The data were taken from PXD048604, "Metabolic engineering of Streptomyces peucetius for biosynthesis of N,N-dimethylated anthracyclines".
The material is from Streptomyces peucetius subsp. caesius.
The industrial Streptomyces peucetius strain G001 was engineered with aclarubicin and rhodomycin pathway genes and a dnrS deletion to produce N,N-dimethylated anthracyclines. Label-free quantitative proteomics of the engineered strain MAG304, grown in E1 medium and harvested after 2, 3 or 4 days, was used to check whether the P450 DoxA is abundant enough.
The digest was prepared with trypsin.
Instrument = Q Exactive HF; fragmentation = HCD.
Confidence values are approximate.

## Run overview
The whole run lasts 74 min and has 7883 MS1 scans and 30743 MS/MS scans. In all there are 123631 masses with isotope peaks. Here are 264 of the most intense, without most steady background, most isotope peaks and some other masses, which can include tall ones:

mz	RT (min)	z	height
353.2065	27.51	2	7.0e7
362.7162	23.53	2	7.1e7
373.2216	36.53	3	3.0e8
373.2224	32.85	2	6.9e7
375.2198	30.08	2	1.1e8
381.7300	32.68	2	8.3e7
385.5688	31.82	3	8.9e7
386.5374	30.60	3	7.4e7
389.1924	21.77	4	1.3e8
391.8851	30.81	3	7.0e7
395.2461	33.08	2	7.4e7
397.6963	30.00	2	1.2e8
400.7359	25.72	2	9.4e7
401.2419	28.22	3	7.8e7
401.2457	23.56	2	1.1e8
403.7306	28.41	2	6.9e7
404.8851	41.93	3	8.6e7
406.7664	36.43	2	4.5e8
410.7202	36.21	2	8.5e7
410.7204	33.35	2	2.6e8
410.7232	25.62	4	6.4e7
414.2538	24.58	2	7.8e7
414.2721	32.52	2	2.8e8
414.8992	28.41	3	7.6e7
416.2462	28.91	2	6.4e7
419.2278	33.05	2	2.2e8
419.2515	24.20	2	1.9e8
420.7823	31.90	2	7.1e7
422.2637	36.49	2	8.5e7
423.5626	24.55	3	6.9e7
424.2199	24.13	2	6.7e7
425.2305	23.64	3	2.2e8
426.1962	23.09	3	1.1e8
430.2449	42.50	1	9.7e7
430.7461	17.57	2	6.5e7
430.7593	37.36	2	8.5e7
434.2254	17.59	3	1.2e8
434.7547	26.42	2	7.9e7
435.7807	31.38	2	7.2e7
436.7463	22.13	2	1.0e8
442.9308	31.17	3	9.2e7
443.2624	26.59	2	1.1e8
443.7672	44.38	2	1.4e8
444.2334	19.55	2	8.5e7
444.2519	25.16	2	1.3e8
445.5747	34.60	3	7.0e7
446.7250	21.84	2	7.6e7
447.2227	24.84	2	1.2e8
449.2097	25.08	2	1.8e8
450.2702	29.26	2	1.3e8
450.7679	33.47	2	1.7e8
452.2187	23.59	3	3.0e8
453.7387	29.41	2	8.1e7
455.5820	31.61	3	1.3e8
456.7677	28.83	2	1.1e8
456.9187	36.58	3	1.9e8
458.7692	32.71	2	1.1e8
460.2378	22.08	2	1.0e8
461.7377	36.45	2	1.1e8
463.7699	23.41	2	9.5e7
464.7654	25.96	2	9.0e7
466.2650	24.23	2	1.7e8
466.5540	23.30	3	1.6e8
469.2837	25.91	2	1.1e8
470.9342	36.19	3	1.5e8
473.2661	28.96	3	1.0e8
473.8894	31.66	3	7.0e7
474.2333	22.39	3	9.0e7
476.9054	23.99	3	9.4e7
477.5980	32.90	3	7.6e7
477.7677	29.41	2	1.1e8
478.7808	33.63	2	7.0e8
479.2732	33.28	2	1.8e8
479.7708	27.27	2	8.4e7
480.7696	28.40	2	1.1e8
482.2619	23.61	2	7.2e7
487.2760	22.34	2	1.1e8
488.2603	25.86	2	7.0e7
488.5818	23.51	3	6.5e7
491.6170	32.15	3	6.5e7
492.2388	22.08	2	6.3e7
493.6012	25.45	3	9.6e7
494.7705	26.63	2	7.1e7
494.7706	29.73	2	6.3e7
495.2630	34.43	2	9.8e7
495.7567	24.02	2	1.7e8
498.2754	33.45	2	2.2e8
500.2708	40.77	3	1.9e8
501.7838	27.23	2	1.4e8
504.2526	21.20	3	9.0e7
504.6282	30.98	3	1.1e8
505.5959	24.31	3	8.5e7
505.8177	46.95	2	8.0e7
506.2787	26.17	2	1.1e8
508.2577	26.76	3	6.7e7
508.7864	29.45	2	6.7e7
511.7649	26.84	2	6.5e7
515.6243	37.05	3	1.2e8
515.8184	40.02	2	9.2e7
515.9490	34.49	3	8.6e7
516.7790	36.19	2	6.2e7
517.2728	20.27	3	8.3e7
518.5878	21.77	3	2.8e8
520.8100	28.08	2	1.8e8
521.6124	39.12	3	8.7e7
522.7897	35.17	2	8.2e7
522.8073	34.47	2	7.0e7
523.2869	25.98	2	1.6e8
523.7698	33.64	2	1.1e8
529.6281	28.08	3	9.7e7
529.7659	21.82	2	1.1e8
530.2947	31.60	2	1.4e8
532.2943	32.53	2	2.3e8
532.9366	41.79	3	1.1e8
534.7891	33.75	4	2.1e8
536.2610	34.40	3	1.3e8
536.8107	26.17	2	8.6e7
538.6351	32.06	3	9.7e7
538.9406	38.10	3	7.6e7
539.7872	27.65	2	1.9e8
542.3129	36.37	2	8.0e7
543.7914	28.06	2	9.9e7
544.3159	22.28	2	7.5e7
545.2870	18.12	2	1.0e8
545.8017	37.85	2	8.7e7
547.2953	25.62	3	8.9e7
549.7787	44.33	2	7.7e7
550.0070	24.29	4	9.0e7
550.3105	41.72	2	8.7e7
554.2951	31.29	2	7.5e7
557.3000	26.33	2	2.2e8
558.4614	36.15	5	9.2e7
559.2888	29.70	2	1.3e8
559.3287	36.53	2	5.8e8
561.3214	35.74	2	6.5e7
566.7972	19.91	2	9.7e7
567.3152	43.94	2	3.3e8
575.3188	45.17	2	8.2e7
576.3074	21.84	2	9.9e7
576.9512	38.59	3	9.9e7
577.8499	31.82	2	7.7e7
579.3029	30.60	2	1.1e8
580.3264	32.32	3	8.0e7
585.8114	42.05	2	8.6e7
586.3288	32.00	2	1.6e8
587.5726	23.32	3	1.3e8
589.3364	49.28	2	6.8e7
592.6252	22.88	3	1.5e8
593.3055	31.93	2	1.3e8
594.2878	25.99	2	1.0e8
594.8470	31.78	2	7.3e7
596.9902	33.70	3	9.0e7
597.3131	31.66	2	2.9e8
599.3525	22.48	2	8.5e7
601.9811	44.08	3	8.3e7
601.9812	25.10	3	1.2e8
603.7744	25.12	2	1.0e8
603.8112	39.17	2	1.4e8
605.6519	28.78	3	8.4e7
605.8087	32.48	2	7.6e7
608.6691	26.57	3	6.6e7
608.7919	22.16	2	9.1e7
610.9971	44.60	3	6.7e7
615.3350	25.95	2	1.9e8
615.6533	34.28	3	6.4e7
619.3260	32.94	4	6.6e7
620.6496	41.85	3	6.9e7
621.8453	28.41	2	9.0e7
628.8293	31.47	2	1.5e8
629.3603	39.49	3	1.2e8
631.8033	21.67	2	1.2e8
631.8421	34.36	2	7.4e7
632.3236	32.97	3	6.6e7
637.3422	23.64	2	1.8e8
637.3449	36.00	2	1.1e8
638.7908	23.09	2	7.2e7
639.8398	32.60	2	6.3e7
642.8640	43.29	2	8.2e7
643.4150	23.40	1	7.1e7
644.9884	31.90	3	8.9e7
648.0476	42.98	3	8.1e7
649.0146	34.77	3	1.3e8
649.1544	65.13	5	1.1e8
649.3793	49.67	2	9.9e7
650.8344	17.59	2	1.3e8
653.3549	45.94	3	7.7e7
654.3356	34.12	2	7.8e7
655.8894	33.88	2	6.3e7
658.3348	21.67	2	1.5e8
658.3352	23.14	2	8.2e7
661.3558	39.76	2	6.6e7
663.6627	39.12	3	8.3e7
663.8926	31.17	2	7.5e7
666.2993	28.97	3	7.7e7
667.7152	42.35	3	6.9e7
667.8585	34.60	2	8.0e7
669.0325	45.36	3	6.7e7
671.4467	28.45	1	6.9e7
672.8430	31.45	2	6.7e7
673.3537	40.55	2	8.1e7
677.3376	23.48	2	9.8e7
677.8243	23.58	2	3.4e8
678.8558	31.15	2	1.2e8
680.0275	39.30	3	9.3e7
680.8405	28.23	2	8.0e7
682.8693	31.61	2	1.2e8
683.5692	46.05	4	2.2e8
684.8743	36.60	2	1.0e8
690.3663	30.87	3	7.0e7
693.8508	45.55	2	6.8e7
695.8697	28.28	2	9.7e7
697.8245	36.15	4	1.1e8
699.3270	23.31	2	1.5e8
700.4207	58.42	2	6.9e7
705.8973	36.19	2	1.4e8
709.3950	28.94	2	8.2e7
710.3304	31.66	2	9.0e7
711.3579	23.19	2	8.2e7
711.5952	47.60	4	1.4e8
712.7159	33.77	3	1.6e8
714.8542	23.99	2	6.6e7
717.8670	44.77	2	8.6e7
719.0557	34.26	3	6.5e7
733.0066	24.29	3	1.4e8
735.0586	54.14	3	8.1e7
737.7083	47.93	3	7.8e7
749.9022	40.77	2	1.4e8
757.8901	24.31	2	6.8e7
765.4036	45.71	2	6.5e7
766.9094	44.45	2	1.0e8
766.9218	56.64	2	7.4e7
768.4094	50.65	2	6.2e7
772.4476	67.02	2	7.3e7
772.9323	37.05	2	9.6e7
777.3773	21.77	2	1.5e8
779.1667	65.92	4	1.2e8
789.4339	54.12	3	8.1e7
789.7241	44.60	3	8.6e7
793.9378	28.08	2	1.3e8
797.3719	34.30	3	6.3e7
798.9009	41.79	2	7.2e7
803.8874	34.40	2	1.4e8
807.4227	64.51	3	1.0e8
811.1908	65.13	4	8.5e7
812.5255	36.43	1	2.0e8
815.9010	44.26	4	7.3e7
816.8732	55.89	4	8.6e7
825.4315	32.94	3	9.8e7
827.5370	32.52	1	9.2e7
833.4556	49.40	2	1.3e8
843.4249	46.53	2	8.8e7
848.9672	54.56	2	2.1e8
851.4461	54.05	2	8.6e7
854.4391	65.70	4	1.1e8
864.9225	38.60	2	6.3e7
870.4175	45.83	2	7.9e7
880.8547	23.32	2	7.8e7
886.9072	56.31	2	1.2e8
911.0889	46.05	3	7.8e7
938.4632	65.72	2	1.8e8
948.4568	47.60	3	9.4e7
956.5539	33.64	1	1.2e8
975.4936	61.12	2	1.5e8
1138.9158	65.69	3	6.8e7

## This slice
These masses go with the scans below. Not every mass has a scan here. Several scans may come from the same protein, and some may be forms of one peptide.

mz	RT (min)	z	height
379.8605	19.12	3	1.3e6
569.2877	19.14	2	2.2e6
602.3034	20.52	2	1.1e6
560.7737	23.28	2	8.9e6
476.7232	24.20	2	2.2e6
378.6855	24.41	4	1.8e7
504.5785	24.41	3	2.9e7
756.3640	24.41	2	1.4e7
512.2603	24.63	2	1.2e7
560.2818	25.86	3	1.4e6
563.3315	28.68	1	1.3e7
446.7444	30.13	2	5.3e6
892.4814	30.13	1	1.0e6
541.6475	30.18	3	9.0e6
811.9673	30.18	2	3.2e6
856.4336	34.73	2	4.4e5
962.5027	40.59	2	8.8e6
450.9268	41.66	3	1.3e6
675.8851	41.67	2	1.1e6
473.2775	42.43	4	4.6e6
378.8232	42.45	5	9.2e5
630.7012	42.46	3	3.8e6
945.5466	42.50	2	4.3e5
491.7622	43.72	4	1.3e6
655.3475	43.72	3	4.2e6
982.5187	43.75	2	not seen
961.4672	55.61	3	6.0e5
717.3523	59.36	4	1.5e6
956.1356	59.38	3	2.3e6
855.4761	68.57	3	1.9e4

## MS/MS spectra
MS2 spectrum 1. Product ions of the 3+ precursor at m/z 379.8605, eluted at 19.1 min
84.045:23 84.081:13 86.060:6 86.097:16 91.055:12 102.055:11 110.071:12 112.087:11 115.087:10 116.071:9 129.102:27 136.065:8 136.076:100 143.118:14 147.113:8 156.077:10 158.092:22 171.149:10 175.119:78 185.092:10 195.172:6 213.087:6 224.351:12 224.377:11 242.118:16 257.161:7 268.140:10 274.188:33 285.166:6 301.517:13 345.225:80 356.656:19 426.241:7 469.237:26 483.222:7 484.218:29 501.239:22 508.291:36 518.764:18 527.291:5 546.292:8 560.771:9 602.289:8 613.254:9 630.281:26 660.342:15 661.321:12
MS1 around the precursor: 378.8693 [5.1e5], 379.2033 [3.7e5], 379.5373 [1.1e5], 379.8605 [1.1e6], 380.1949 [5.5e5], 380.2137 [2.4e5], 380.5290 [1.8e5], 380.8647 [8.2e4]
Best candidate: QRTDEYAVR
ID confidence: 99%
Next best: none
What each peak is: Imm-E-H2O at 84.05 | Imm-E at 102.06 | Imm-R-NH3 at 112.09 | Imm-Y at 136.08 | y1-NH3 at 158.09 | y1 at 175.12 | b4-H2O²⁺ at 242.12 | y2-NH3 at 257.16 | b2-NH3 at 268.14 | y2 at 274.19 | b2 at 285.17 | y3 at 345.23 | b4-NH3 at 484.22 | b4 at 501.24 | y4 at 508.29 | a5 at 602.29 | b5-NH3 at 613.25 | b5 at 630.28

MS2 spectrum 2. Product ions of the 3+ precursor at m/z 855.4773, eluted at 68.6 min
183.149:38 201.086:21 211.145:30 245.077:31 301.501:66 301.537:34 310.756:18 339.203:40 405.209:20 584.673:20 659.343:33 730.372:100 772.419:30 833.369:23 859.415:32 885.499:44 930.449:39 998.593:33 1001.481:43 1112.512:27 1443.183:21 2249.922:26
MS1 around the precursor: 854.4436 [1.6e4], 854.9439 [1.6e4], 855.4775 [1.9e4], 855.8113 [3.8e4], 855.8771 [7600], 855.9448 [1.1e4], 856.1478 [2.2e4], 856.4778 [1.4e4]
Best candidate: LPETFALILLNPLQAAEPLDTER
ID confidence: 90%
Next best: none
What each peak is: a2 at 183.15 | internal AE at 201.09 | b2 at 211.15 | internal PLQ at 339.20 | y3 at 405.21 | b6 at 659.34 | y6 at 730.37 | b7 at 772.42 | y7 at 859.42 | b8 at 885.50 | y8 at 930.45 | b9 at 998.59 | y9 at 1001.48 | y10-NH3 at 1112.51

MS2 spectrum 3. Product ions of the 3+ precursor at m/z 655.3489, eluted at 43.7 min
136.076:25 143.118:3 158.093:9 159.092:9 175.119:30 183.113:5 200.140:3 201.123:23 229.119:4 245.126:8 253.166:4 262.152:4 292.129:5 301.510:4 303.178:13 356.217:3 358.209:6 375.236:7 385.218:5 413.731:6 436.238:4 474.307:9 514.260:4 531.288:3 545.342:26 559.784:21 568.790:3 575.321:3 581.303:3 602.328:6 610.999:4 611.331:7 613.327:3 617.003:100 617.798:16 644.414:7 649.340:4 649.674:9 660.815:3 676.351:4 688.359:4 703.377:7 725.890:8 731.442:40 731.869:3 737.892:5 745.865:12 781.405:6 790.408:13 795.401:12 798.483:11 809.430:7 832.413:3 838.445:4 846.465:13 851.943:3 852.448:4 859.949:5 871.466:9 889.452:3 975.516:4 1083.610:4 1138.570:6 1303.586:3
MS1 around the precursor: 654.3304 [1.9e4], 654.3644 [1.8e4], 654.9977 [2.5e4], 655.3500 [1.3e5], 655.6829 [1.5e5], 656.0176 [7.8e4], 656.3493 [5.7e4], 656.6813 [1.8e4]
Best candidate: DLREVGRYEDSVAVLSR
ID confidence: 99%
Next best: none
What each peak is: Imm-Y at 136.08 | y1-NH3 at 158.09 | y1 at 175.12 | a2 at 201.12 | b2 at 229.12 | y2-NH3 at 245.13 | y2 at 262.15 | y3-NH3 at 358.21 | y3 at 375.24 | b3 at 385.22 | b7²⁺ at 413.73 | y4 at 474.31 | b4 at 514.26 | y5 at 545.34 | b9²⁺ at 559.78 | b5 at 613.33 | y16³⁺ at 617.00 | y6 at 644.41 | precursor-H2O³⁺ at 649.34 | precursor-NH3³⁺ at 649.67 | b11²⁺ at 660.82 | y12²⁺ at 676.35 | y13²⁺ at 725.89 | y7 at 731.44 | b13²⁺ at 745.87 | y14-H2O²⁺ at 781.41 | y14²⁺ at 790.41 | b14²⁺ at 795.40 | b7-NH3 at 809.43 | y8 at 846.47 | b15²⁺ at 851.94 | b15²⁺+i at 852.45 | y15-NH3²⁺ at 859.95 | y9 at 975.52 | y10 at 1138.57 | b11-NH3 at 1303.59
Apparently also in the isolation window: STKPTTTDLEWTALDQR, 3+, precursor 655.00. Ions: y2 at 303.18 | y4 at 531.29 | y5 at 602.33 | y6 at 703.38 | y7 at 889.45

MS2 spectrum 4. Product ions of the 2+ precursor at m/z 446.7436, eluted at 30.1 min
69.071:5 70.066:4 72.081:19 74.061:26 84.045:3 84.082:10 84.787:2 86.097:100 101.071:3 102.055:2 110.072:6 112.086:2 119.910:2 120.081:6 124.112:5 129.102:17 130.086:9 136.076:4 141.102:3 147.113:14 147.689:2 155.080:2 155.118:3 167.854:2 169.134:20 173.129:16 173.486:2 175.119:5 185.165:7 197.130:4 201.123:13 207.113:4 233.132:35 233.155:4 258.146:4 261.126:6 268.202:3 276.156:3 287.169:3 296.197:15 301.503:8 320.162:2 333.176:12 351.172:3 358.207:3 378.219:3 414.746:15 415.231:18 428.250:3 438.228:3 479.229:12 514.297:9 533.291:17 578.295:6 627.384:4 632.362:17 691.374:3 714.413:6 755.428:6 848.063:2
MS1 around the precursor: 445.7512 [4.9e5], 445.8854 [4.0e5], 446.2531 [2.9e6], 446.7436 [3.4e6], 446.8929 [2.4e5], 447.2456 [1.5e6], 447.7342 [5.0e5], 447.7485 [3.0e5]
Best candidate: M[Oxidation]IVSLGEK
ID confidence: 98%
Next best: none
What each peak is: Imm-V at 72.08 | Imm-E-H2O at 84.05 | Imm-K-NH3 at 84.08 | Imm-L/I at 86.10 | Imm-E at 102.06 | y1-H2O at 129.10 | y1-NH3 at 130.09 | y1 at 147.11 | internal SL-CO at 173.13 | b2-CH4SO at 197.13 | internal SL at 201.12 | a2 at 233.13 | y2-H2O at 258.15 | b2 at 261.13 | y2 at 276.16 | b3-CH4SO at 296.20 | y3 at 333.18 | precursor-CH4SO²⁺ at 414.75 | y4-H2O at 428.25 | precursor-NH3²⁺ at 438.23 | y5 at 533.29 | y6 at 632.36

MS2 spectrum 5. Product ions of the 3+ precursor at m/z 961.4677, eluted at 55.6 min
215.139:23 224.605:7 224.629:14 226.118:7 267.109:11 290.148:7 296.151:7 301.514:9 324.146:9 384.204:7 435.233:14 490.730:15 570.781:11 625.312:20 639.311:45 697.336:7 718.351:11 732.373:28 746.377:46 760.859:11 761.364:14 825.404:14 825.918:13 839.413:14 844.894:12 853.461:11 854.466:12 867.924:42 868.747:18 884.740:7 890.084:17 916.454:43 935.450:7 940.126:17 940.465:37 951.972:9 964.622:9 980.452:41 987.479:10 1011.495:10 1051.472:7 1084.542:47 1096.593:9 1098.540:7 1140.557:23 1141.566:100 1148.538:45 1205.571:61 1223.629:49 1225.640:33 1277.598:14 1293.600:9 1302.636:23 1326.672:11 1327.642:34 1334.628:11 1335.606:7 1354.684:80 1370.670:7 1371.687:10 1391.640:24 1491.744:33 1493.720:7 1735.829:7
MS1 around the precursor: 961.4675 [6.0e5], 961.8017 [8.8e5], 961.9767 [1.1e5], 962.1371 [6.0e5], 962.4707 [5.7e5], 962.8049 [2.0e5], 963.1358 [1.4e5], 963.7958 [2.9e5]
Best candidate: TLPAELRESVEEHWGPAPGEM[Oxidation]FLDR
ID confidence: 90%
Next best: none
What each peak is: b2 at 215.14 | internal GPA at 226.12 | internal EH at 267.11 | y2 at 290.15 | internal HW-CO at 296.15 | internal HW at 324.15 | y8²⁺ at 490.73 | y5 at 697.34 | b13²⁺ at 746.38 | b14²⁺ at 839.41 | b15²⁺ at 867.92 | y23³⁺ at 890.08 | b16²⁺ at 916.45 | precursor-CH4SO³⁺ at 940.13 | precursor-CH4SO³⁺+i at 940.47 | b17²⁺ at 951.97 | y8 at 980.45 | y10-CH4SO at 1084.54 | b10 at 1096.59 | y11-CH4SO at 1141.57 | y10 at 1148.54 | y11 at 1205.57 | b11 at 1225.64 | y22-NH3²⁺ at 1277.60 | y23-CH4SO²⁺ at 1302.64 | y12-CH4SO at 1327.64 | y23²⁺ at 1334.63 | b12 at 1354.68 | y12 at 1391.64 | b13 at 1491.74

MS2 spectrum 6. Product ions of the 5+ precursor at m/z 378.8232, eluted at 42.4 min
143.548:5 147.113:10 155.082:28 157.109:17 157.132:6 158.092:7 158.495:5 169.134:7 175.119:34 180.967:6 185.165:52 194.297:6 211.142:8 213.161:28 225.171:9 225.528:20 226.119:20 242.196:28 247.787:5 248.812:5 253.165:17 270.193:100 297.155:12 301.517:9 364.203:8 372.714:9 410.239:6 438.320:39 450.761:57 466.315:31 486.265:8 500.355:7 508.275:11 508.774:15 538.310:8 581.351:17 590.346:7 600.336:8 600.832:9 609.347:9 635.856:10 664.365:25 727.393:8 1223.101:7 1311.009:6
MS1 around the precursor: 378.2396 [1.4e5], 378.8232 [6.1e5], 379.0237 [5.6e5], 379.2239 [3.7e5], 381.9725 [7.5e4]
Best candidate: RLPVPGAALDGVHYLRR
ID confidence: 99%
Next best: none
What each peak is: internal PG at 155.08 | y1-H2O at 157.11 | y1-NH3 at 158.09 | y1 at 175.12 | internal LP at 211.14 | internal PGA at 226.12 | a2 at 242.20 | y5³⁺ at 248.81 | b2-NH3 at 253.17 | b2 at 270.19 | internal PGAA at 297.16 | y5-NH3²⁺ at 364.20 | y5²⁺ at 372.71 | internal PGAAL at 410.24 | a4 at 438.32 | y7²⁺ at 450.76 | b4 at 466.32 | y8²⁺ at 508.28 | y4-NH3 at 590.35 | y10²⁺ at 600.34 | y11²⁺ at 635.86 | y12²⁺ at 664.37 | y5-NH3 at 727.39

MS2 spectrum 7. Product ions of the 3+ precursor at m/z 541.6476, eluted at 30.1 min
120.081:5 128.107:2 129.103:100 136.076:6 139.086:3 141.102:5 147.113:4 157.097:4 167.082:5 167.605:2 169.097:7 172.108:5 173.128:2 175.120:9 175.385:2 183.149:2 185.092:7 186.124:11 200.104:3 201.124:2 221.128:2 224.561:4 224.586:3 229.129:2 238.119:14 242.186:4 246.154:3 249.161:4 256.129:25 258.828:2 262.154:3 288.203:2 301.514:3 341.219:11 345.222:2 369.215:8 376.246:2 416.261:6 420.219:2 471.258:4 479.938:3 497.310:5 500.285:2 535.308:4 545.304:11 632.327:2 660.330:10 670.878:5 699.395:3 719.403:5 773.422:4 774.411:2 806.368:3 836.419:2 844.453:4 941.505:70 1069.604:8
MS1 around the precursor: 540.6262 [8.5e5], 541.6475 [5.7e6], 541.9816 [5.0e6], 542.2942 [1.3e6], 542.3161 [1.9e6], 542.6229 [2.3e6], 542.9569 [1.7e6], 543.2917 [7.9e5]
Best candidate: GKPSALKPAIDEAVAR
ID confidence: 99%
Next best: none
What each peak is: b2-NH3 at 169.10 | y1 at 175.12 | b2 at 186.12 | b5²⁺ at 221.13 | y2-NH3 at 229.13 | internal PSA-H2O at 238.12 | y2 at 246.15 | internal PSA at 256.13 | y3 at 345.22 | internal PSAL at 369.22 | y4 at 416.26 | y9²⁺ at 471.26 | y14³⁺ at 479.94 | internal PSALK at 497.31 | y10²⁺ at 535.31 | y5 at 545.30 | y6 at 660.33 | y13²⁺ at 670.88 | y14²⁺ at 719.40 | y7 at 773.42 | y8 at 844.45 | y9 at 941.51 | y10 at 1069.60

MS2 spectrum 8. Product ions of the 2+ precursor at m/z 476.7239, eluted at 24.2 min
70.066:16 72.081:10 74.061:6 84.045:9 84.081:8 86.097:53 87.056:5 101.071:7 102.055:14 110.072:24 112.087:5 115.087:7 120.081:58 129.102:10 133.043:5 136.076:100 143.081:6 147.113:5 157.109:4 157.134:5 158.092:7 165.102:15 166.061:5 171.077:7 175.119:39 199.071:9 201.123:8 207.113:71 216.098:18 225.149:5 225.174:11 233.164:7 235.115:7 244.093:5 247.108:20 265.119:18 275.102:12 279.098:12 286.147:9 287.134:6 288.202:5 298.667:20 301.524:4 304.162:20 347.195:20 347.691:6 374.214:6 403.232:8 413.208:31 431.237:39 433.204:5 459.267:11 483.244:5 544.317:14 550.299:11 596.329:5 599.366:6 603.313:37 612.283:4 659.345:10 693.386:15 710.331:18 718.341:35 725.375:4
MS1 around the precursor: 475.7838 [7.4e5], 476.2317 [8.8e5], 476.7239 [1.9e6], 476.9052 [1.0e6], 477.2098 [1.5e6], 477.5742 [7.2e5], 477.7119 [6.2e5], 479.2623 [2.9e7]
Best candidate: AYDGLEER
ID confidence: 85%
Next best: none
What each peak is: Imm-E-H2O at 84.05 | Imm-L/I at 86.10 | Imm-E at 102.06 | Imm-R-NH3 at 112.09 | Imm-Y at 136.08 | y1-H2O at 157.11 | y1-NH3 at 158.09 | y1 at 175.12 | a2 at 207.11 | y2-H2O at 286.15 | y2-NH3 at 287.13 | y2 at 304.16 | y3 at 433.20 | y5 at 603.31 | y6 at 718.34

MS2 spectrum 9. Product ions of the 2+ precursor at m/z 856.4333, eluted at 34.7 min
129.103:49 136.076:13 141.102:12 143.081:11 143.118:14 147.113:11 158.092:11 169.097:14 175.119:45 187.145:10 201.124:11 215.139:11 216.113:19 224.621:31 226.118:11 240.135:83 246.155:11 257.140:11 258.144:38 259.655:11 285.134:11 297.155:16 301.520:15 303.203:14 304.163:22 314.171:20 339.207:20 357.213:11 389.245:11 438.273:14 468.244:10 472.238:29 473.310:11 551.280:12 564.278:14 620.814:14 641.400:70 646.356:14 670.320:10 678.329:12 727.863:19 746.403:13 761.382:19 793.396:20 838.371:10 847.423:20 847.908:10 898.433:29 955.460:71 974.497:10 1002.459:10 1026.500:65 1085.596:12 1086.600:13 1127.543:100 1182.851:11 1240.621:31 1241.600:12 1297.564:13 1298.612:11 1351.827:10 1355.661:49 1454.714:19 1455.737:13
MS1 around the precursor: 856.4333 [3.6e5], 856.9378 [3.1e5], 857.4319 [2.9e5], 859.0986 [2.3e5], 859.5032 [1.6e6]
Best candidate: not identified

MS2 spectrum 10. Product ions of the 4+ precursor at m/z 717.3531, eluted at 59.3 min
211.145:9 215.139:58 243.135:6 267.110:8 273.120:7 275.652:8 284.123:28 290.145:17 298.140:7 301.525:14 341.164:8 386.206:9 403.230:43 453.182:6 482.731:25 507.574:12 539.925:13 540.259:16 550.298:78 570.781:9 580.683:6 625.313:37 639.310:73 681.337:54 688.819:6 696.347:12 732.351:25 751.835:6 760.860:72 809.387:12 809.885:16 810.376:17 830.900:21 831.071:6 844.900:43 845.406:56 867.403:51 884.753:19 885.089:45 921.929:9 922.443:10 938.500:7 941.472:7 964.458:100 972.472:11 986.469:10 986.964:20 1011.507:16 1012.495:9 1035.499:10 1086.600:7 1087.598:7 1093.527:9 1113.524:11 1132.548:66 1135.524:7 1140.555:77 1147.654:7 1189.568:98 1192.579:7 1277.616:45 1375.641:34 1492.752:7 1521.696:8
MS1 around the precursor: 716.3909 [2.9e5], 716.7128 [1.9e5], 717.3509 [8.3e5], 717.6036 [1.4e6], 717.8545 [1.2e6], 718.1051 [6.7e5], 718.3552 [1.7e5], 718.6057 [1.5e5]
Relative to scan 5, this peptide measures about 16.00 Da lighter. Recurring here: that scan's b2 and y2. Shifted by that mass, divided by the ion's charge: scan 5's y5 to 681.34, y8 to 964.46, y8²⁺ to 482.73, y10 to 1132.55, y11 to 1189.57.
Best candidate: TLPAELRESVEEHWGPAPGEMFLDR
ID confidence: 99%
Next best: none
What each peak is: internal LP at 211.15 | b2 at 215.14 | internal EL at 243.14 | internal EH at 267.11 | y2-NH3 at 273.12 | y4²⁺ at 275.65 | internal PGE at 284.12 | y2 at 290.15 | internal PAE at 298.14 | y3-NH3 at 386.21 | y3 at 403.23 | y8²⁺ at 482.73 | y4 at 550.30 | y5 at 681.34 | y6 at 810.38 | b14-NH3²⁺ at 830.90 | y7 at 867.40 | y23³⁺ at 884.75 | y23³⁺+i at 885.09 | y24³⁺ at 922.44 | y8 at 964.46 | y9 at 1035.50 | b20²⁺ at 1093.53 | y10 at 1132.55 | y11 at 1189.57 | y12 at 1375.64

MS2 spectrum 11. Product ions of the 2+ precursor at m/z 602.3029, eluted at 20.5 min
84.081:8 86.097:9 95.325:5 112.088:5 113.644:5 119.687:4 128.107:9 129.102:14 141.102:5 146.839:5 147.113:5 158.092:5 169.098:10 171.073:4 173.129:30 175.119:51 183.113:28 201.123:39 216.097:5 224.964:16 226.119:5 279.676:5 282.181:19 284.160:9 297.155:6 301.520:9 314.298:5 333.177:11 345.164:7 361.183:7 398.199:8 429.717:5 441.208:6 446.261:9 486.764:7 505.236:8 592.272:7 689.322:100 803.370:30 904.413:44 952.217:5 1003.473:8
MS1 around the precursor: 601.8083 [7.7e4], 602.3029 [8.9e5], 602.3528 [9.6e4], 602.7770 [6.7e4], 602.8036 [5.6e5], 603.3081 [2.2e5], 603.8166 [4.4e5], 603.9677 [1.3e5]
Best candidate: VTVTNPSGGTDR
ID confidence: 99%
Next best: none
What each peak is: Imm-R-NH3 at 112.09 | y1-NH3 at 158.09 | a2 at 173.13 | y1 at 175.12 | b2-H2O at 183.11 | b2 at 201.12 | internal TN at 216.10 | b3-H2O at 282.18 | y7²⁺ at 345.16 | y5 at 505.24 | y6 at 592.27 | y7 at 689.32 | y8 at 803.37 | y9 at 904.41 | y10 at 1003.47

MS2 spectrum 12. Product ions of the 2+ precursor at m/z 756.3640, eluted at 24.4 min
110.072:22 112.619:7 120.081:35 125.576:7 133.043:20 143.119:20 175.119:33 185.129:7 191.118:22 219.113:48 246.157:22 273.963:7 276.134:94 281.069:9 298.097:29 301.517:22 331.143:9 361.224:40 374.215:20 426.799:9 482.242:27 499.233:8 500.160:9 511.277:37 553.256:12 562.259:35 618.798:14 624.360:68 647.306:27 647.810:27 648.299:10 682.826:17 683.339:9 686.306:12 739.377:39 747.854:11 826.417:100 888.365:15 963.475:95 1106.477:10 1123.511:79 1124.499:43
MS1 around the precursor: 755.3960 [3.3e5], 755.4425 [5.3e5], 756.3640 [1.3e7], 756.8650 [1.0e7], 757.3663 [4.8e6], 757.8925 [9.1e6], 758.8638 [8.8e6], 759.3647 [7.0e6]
Best candidate: FAGIC[Carbamidomethyl]HSDIHQAR
ID confidence: 99%
Next best: none
What each peak is: Imm-H at 110.07 | Imm-F at 120.08 | Imm-C(cam) at 133.04 | y1 at 175.12 | a2 at 191.12 | b2 at 219.11 | y2 at 246.16 | b3 at 276.13 | internal C[Carbamidomethyl]H at 298.10 | internal GIC[Carbamidomethyl] at 331.14 | y3 at 374.22 | y8²⁺ at 482.24 | y4 at 511.28 | y9-H2O²⁺ at 553.26 | y9²⁺ at 562.26 | y10²⁺ at 618.80 | y5 at 624.36 | y11²⁺ at 647.31 | y11²⁺+i at 647.81 | y12²⁺ at 682.83 | b6 at 686.31 | y6 at 739.38 | precursor-NH3²⁺ at 747.85 | y7 at 826.42 | b8 at 888.37 | y8 at 963.48 | y9-NH3 at 1106.48 | y9 at 1123.51

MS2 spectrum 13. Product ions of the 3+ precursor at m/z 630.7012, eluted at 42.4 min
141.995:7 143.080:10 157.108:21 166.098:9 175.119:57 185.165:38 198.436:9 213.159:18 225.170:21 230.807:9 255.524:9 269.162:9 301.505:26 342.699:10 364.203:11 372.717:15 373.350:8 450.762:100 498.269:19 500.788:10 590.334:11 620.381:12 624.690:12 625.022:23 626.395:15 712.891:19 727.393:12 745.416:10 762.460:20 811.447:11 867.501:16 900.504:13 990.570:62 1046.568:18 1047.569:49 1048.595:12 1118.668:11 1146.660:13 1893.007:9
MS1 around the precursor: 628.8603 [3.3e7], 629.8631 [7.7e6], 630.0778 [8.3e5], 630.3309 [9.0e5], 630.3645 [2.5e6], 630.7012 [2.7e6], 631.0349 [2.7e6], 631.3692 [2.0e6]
Same neutral mass as scan 6, in a different charge state and at about the same time. The peaks in common include that scan's y1, y5²⁺ and y7²⁺.
Best candidate: RLPVPGAALDGVHYLRR
ID confidence: 90%
Next best: none
What each peak is: internal AA at 143.08 | y1-H2O at 157.11 | y1 at 175.12 | y5-NH3²⁺ at 364.20 | y5²⁺ at 372.72 | y7²⁺ at 450.76 | y4-NH3 at 590.33 | b6 at 620.38 | precursor-H2O³⁺ at 624.69 | precursor-NH3³⁺ at 625.02 | y13²⁺ at 712.89 | y5-NH3 at 727.39 | b8 at 762.46 | y16²⁺ at 867.50 | b10 at 990.57 | a12 at 1118.67 | b12 at 1146.66

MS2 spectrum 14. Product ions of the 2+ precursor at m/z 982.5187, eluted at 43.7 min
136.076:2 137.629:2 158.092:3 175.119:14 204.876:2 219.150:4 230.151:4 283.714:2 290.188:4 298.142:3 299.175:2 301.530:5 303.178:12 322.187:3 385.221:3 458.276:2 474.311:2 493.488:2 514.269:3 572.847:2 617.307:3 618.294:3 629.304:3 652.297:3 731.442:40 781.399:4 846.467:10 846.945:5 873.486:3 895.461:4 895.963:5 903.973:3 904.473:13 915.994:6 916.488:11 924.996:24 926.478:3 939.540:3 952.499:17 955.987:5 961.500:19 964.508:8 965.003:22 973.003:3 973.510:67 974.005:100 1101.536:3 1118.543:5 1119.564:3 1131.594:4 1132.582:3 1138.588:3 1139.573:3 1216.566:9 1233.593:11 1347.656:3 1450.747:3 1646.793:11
Same neutral mass as scan 3, in a different charge state and at about the same time. The peaks in common include that scan's b3, b4, y1, y4, y7, y8 and y10.
Best candidate: DLREVGRYEDSVAVLSR
ID confidence: 99%
Next best: none
What each peak is: Imm-Y at 136.08 | y1-NH3 at 158.09 | y1 at 175.12 | b3 at 385.22 | y4 at 474.31 | b4 at 514.27 | b10²⁺ at 617.31 | b11-NH3²⁺ at 652.30 | y7 at 731.44 | y14-H2O²⁺ at 781.40 | y8 at 846.47 | b16²⁺ at 895.46 | b16²⁺+i at 895.96 | y16-H2O²⁺ at 915.99 | y16-NH3²⁺ at 916.49 | y16²⁺ at 925.00 | precursor-H2O²⁺ at 973.51 | precursor-NH3²⁺ at 974.01 | b9-NH3 at 1101.54 | b9 at 1118.54 | y10 at 1138.59 | b10-NH3 at 1216.57 | b10 at 1233.59 | y13 at 1450.75

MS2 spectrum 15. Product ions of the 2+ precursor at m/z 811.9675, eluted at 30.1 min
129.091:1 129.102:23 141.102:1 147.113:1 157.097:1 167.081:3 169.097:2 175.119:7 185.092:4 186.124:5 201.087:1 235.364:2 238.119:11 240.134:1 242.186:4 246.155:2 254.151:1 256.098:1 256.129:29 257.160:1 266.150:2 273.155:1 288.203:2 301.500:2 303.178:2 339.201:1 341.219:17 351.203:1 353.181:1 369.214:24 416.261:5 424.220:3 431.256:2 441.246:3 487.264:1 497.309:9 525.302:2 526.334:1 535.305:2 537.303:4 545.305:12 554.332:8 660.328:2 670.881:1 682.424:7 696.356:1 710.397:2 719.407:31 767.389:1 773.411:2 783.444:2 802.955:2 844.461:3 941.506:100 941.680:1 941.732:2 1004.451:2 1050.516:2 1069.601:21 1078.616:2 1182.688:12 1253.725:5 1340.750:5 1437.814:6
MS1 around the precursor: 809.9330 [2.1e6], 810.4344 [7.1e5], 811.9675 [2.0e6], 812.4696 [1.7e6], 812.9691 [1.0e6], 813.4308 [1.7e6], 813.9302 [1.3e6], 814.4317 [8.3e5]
Same neutral mass as scan 7, at another charge and at about the same time. Recurring here: that scan's y6, y7, y8, y9, y10, y10²⁺, y13²⁺ and y14²⁺.
Best candidate: GKPSALKPAIDEAVAR
ID confidence: 99%
Next best: none
What each peak is: internal PS-CO at 157.10 | internal PS-H2O at 167.08 | b2-NH3 at 169.10 | y1 at 175.12 | internal PS at 185.09 | b2 at 186.12 | internal EA at 201.09 | internal PSA-H2O at 238.12 | internal LK at 242.19 | y2 at 246.16 | internal PSA at 256.13 | b3-NH3 at 266.15 | b4-NH3 at 353.18 | internal PSAL at 369.21 | y4 at 416.26 | b5-NH3 at 424.22 | b5 at 441.25 | internal PSALK at 497.31 | a6 at 526.33 | y10²⁺ at 535.31 | b6-NH3 at 537.30 | y5 at 545.31 | b6 at 554.33 | y6 at 660.33 | y13²⁺ at 670.88 | b7 at 682.42 | y14-H2O²⁺ at 710.40 | y14²⁺ at 719.41 | y7 at 773.41 | precursor-H2O²⁺ at 802.96 | y8 at 844.46 | y9 at 941.51 | y10 at 1069.60 | b11 at 1078.62 | y11 at 1182.69 | y12 at 1253.73 | y13 at 1340.75 | y14 at 1437.81

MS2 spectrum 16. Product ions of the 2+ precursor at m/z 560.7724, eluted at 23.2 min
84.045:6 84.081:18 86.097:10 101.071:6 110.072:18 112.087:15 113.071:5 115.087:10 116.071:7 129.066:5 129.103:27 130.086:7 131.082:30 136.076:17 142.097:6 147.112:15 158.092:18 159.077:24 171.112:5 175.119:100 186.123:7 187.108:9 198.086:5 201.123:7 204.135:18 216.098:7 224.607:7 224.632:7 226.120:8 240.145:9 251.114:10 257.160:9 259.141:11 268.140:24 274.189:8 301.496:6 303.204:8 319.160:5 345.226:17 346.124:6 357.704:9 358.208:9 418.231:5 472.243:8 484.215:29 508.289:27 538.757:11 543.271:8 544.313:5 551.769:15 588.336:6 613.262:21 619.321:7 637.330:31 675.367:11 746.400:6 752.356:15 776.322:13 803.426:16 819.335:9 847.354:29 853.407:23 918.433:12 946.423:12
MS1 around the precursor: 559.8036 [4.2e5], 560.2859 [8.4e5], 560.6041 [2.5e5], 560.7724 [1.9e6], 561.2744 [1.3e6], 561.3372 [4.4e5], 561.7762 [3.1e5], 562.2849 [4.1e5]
Against scan 1, this peptide measures about 17.03 Da lighter. The peaks in common include scan 1's y1, y2, y3 and y4. Moved by the same mass: scan 1's b2 to 268.14, b4 to 484.22, b5 to 613.26.
Best candidate: [Gln->pyro-Glu]-QRTDEYAVR
ID confidence: 99%
Next best: none
What each peak is: a1 at 84.05 | Imm-Q at 101.07 | Imm-R-NH3 at 112.09 | Imm-Y at 136.08 | y1-NH3 at 158.09 | internal AV at 171.11 | y1 at 175.12 | a2 at 240.15 | b2-NH3 at 251.11 | y2-NH3 at 257.16 | b2 at 268.14 | y2 at 274.19 | y3 at 345.23 | internal TDE at 346.12 | b4 at 484.22 | y4 at 508.29 | precursor-H2O²⁺ at 551.77 | b5 at 613.26 | y5-H2O at 619.32 | y5 at 637.33 | y6 at 752.36 | b6 at 776.32 | b7 at 847.35 | y7 at 853.41 | a8 at 918.43 | b8 at 946.42

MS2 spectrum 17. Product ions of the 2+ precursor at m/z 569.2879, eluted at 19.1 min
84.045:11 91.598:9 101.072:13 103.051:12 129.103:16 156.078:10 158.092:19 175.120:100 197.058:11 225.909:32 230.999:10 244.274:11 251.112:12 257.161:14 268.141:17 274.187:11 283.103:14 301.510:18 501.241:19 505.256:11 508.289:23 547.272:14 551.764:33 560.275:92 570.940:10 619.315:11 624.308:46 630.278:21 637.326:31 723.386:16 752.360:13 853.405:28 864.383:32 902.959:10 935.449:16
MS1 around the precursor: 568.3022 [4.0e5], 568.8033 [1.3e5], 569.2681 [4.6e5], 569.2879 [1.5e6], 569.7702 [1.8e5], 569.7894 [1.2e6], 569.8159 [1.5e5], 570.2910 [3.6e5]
Same neutral mass as scan 1, at another charge and at about the same time. Shared peaks include scan 1's b4, b5, y1, y2 and y4.
Best candidate: QRTDEYAVR
ID confidence: 99%
Next best: none
What each peak is: Imm-E-H2O at 84.05 | a1 at 101.07 | y1-NH3 at 158.09 | y1 at 175.12 | y2-NH3 at 257.16 | b2-NH3 at 268.14 | y2 at 274.19 | b4 at 501.24 | y8²⁺ at 505.26 | y4 at 508.29 | precursor-H2O²⁺ at 560.28 | y5-H2O at 619.32 | b5 at 630.28 | y5 at 637.33 | y6 at 752.36 | y7 at 853.41 | b7 at 864.38

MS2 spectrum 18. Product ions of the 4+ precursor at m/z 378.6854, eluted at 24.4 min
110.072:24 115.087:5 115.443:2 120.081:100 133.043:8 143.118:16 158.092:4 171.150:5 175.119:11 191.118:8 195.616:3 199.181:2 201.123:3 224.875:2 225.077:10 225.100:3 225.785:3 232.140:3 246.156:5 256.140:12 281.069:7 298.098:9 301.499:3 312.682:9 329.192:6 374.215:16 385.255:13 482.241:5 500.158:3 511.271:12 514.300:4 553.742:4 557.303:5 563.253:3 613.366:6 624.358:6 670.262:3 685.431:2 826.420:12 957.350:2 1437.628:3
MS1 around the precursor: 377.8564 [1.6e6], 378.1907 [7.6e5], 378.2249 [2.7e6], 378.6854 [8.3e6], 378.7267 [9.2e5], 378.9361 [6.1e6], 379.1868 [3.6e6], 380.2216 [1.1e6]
The same neutral mass as scan 12, in a different charge state and at about the same time. Recurring here: scan 12's y1, y2, y3, y4, y5, y7 and y8²⁺.
Best candidate: FAGIC[Carbamidomethyl]HSDIHQAR
ID confidence: 99%
Next best: none
What each peak is: Imm-H at 110.07 | Imm-F at 120.08 | Imm-C(cam) at 133.04 | y1-NH3 at 158.09 | y1 at 175.12 | a2 at 191.12 | internal HS at 225.10 | y2 at 246.16 | y4²⁺ at 256.14 | internal C[Carbamidomethyl]H at 298.10 | y5²⁺ at 312.68 | y3 at 374.22 | y8²⁺ at 482.24 | internal C[Carbamidomethyl]HSD at 500.16 | y4 at 511.27 | y9-NH3²⁺ at 553.74 | y5 at 624.36 | y7 at 826.42

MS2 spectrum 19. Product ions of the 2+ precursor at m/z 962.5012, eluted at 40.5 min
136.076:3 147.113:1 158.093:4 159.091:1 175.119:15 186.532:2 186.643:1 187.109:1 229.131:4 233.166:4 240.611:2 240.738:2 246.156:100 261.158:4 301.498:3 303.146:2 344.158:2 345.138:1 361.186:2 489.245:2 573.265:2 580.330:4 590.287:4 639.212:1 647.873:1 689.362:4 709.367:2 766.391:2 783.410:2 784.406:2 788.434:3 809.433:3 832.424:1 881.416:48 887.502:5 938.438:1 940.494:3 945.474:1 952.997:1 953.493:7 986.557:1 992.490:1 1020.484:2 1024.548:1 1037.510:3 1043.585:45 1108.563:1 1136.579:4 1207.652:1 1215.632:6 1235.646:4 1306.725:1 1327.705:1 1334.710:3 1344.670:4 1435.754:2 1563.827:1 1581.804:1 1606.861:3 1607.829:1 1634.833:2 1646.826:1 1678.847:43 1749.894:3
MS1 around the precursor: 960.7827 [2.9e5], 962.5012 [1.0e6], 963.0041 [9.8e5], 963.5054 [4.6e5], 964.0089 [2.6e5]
Best candidate: ADSLEHALSLAVEARDAR
ID confidence: 50%
Next best: none
What each peak is: y1-NH3 at 158.09 | y1 at 175.12 | y2-NH3 at 229.13 | y2 at 246.16 | y3-NH3 at 344.16 | y3 at 361.19 | precursor-H2O²⁺ at 953.49 | b10 at 1037.51 | b11 at 1108.56 | b12 at 1207.65 | b15 at 1563.83 | b16 at 1678.85 | b17 at 1749.89

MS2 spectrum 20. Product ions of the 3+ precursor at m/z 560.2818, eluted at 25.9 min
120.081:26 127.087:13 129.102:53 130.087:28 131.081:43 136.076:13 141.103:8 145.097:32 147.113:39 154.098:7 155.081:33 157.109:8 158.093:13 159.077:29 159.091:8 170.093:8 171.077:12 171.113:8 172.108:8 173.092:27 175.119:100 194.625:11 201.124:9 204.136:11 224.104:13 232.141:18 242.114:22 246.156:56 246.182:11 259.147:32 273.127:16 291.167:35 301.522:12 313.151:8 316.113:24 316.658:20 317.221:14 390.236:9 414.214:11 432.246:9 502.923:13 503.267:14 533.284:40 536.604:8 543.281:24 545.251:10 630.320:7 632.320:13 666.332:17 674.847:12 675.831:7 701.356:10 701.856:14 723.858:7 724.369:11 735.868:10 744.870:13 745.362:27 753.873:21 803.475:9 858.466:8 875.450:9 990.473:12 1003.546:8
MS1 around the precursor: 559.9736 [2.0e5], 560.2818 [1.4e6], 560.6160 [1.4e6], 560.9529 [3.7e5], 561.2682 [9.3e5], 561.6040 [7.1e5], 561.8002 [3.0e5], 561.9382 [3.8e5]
Best candidate: ATSAAFNRLDDEGRR
ID confidence: 90%
Next best: none
What each peak is: Imm-F at 120.08 | a2 at 145.10 | b2-H2O at 155.08 | y1-H2O at 157.11 | y1-NH3 at 158.09 | b2 at 173.09 | y1 at 175.12 | y3²⁺ at 194.63 | b3-H2O at 242.11 | y4²⁺ at 259.15 | b4-H2O at 313.15 | y5²⁺ at 316.66 | y13³⁺ at 502.92 | y14³⁺ at 536.60 | y10-H2O²⁺ at 630.32 | y5 at 632.32 | y11-NH3²⁺ at 666.33 | y11²⁺ at 674.85 | y12-H2O²⁺ at 701.36 | y12-NH3²⁺ at 701.86 | y13-H2O²⁺ at 744.87 | y13-NH3²⁺ at 745.36 | y13²⁺ at 753.87

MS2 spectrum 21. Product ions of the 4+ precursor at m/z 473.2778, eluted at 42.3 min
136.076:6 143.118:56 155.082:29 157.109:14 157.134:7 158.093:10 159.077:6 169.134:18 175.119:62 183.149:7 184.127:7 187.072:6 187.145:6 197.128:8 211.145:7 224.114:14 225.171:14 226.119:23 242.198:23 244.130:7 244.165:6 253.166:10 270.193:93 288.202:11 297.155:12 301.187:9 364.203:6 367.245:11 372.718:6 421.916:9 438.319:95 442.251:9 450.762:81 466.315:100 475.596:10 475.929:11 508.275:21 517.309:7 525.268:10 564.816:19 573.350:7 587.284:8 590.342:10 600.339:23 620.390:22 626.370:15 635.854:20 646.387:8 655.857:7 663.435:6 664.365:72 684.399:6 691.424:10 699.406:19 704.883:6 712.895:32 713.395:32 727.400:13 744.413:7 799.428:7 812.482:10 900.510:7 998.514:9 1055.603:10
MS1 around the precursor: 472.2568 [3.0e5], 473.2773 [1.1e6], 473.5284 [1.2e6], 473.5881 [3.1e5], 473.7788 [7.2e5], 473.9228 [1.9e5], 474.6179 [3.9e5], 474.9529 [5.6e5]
Same neutral mass as scan 13, in a different charge state and at about the same time. Shared peaks include that scan's b6, y1, y5²⁺, y7²⁺ and y13²⁺.
Best candidate: RLPVPGAALDGVHYLRR
ID confidence: 99%
Next best: none
What each peak is: Imm-Y at 136.08 | internal PG at 155.08 | y1-H2O at 157.11 | y1-NH3 at 158.09 | internal PV-CO at 169.13 | y1 at 175.12 | internal LP-CO at 183.15 | b3²⁺ at 184.13 | internal PV at 197.13 | internal LP at 211.15 | internal PGA at 226.12 | a2 at 242.20 | b2-NH3 at 253.17 | b2 at 270.19 | internal PGAA at 297.16 | y5-NH3²⁺ at 364.20 | b3 at 367.25 | y5²⁺ at 372.72 | a4 at 438.32 | y7-NH3²⁺ at 442.25 | y7²⁺ at 450.76 | b4 at 466.32 | y13³⁺ at 475.60 | y13³⁺+i at 475.93 | y8²⁺ at 508.28 | internal PGAALD at 525.27 | y9²⁺ at 564.82 | y4-NH3 at 590.34 | y10²⁺ at 600.34 | b6 at 620.39 | y11²⁺ at 635.85 | y12-NH3²⁺ at 655.86 | a7 at 663.44 | y12²⁺ at 664.37 | b7 at 691.42 | y13²⁺ at 712.90 | y13²⁺+i at 713.40 | y5-NH3 at 727.40 | y7 at 900.51 | y8-NH3 at 998.51

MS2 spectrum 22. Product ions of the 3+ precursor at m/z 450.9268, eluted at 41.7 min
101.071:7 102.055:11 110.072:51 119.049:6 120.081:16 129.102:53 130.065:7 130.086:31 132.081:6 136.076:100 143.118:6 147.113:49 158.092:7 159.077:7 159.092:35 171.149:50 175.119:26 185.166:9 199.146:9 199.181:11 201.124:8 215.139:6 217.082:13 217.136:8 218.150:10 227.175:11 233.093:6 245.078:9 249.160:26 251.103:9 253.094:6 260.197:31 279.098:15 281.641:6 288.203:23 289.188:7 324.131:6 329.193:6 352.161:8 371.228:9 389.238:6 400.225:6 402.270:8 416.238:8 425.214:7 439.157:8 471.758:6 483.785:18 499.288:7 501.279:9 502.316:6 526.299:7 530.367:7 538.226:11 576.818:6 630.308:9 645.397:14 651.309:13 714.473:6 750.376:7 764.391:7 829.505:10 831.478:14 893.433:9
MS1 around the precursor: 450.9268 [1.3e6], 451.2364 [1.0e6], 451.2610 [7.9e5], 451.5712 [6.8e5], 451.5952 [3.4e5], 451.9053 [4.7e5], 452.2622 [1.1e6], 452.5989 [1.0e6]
Best candidate: VVGEHDVLIEIK
ID confidence: 99%
Next best: none
What each peak is: Imm-E at 102.06 | Imm-H at 110.07 | y1-H2O at 129.10 | y1-NH3 at 130.09 | y1 at 147.11 | a2 at 171.15 | b2 at 199.15 | y2 at 260.20 | internal GEH at 324.13 | internal HDV at 352.16 | y3-H2O at 371.23 | y3 at 389.24 | internal GEHD at 439.16 | y8²⁺ at 483.79 | y4 at 502.32 | y10²⁺ at 576.82 | y6 at 714.47 | y7 at 829.51

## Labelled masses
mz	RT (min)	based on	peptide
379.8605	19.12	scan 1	QRTDEYAVR
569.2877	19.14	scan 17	QRTDEYAVR
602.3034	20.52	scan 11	VTVTNPSGGTDR
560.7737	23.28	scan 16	[Gln->pyro-Glu]-QRTDEYAVR
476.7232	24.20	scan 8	AYDGLEER
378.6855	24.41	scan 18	FAGIC[Carbamidomethyl]HSDIHQAR
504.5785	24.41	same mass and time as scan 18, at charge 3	FAGIC[Carbamidomethyl]HSDIHQAR
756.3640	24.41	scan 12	FAGIC[Carbamidomethyl]HSDIHQAR
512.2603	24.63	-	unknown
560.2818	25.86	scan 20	ATSAAFNRLDDEGRR
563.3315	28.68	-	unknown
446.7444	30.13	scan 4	M[Oxidation]IVSLGEK
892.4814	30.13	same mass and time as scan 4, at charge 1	M[Oxidation]IVSLGEK
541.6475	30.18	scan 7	GKPSALKPAIDEAVAR
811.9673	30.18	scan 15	GKPSALKPAIDEAVAR
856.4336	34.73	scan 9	unknown
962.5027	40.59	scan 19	ADSLEHALSLAVEARDAR (uncertain)
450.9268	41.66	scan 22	VVGEHDVLIEIK
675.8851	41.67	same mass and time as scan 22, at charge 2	VVGEHDVLIEIK
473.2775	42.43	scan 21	RLPVPGAALDGVHYLRR
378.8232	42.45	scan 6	RLPVPGAALDGVHYLRR
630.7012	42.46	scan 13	RLPVPGAALDGVHYLRR
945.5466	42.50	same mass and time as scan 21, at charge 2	RLPVPGAALDGVHYLRR
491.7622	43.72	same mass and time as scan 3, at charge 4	DLREVGRYEDSVAVLSR
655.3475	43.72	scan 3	DLREVGRYEDSVAVLSR
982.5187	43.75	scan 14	DLREVGRYEDSVAVLSR
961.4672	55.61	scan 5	TLPAELRESVEEHWGPAPGEM[Oxidation]FLDR
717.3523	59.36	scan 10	TLPAELRESVEEHWGPAPGEMFLDR
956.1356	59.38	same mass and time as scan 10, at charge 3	TLPAELRESVEEHWGPAPGEMFLDR
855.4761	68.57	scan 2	LPETFALILLNPLQAAEPLDTER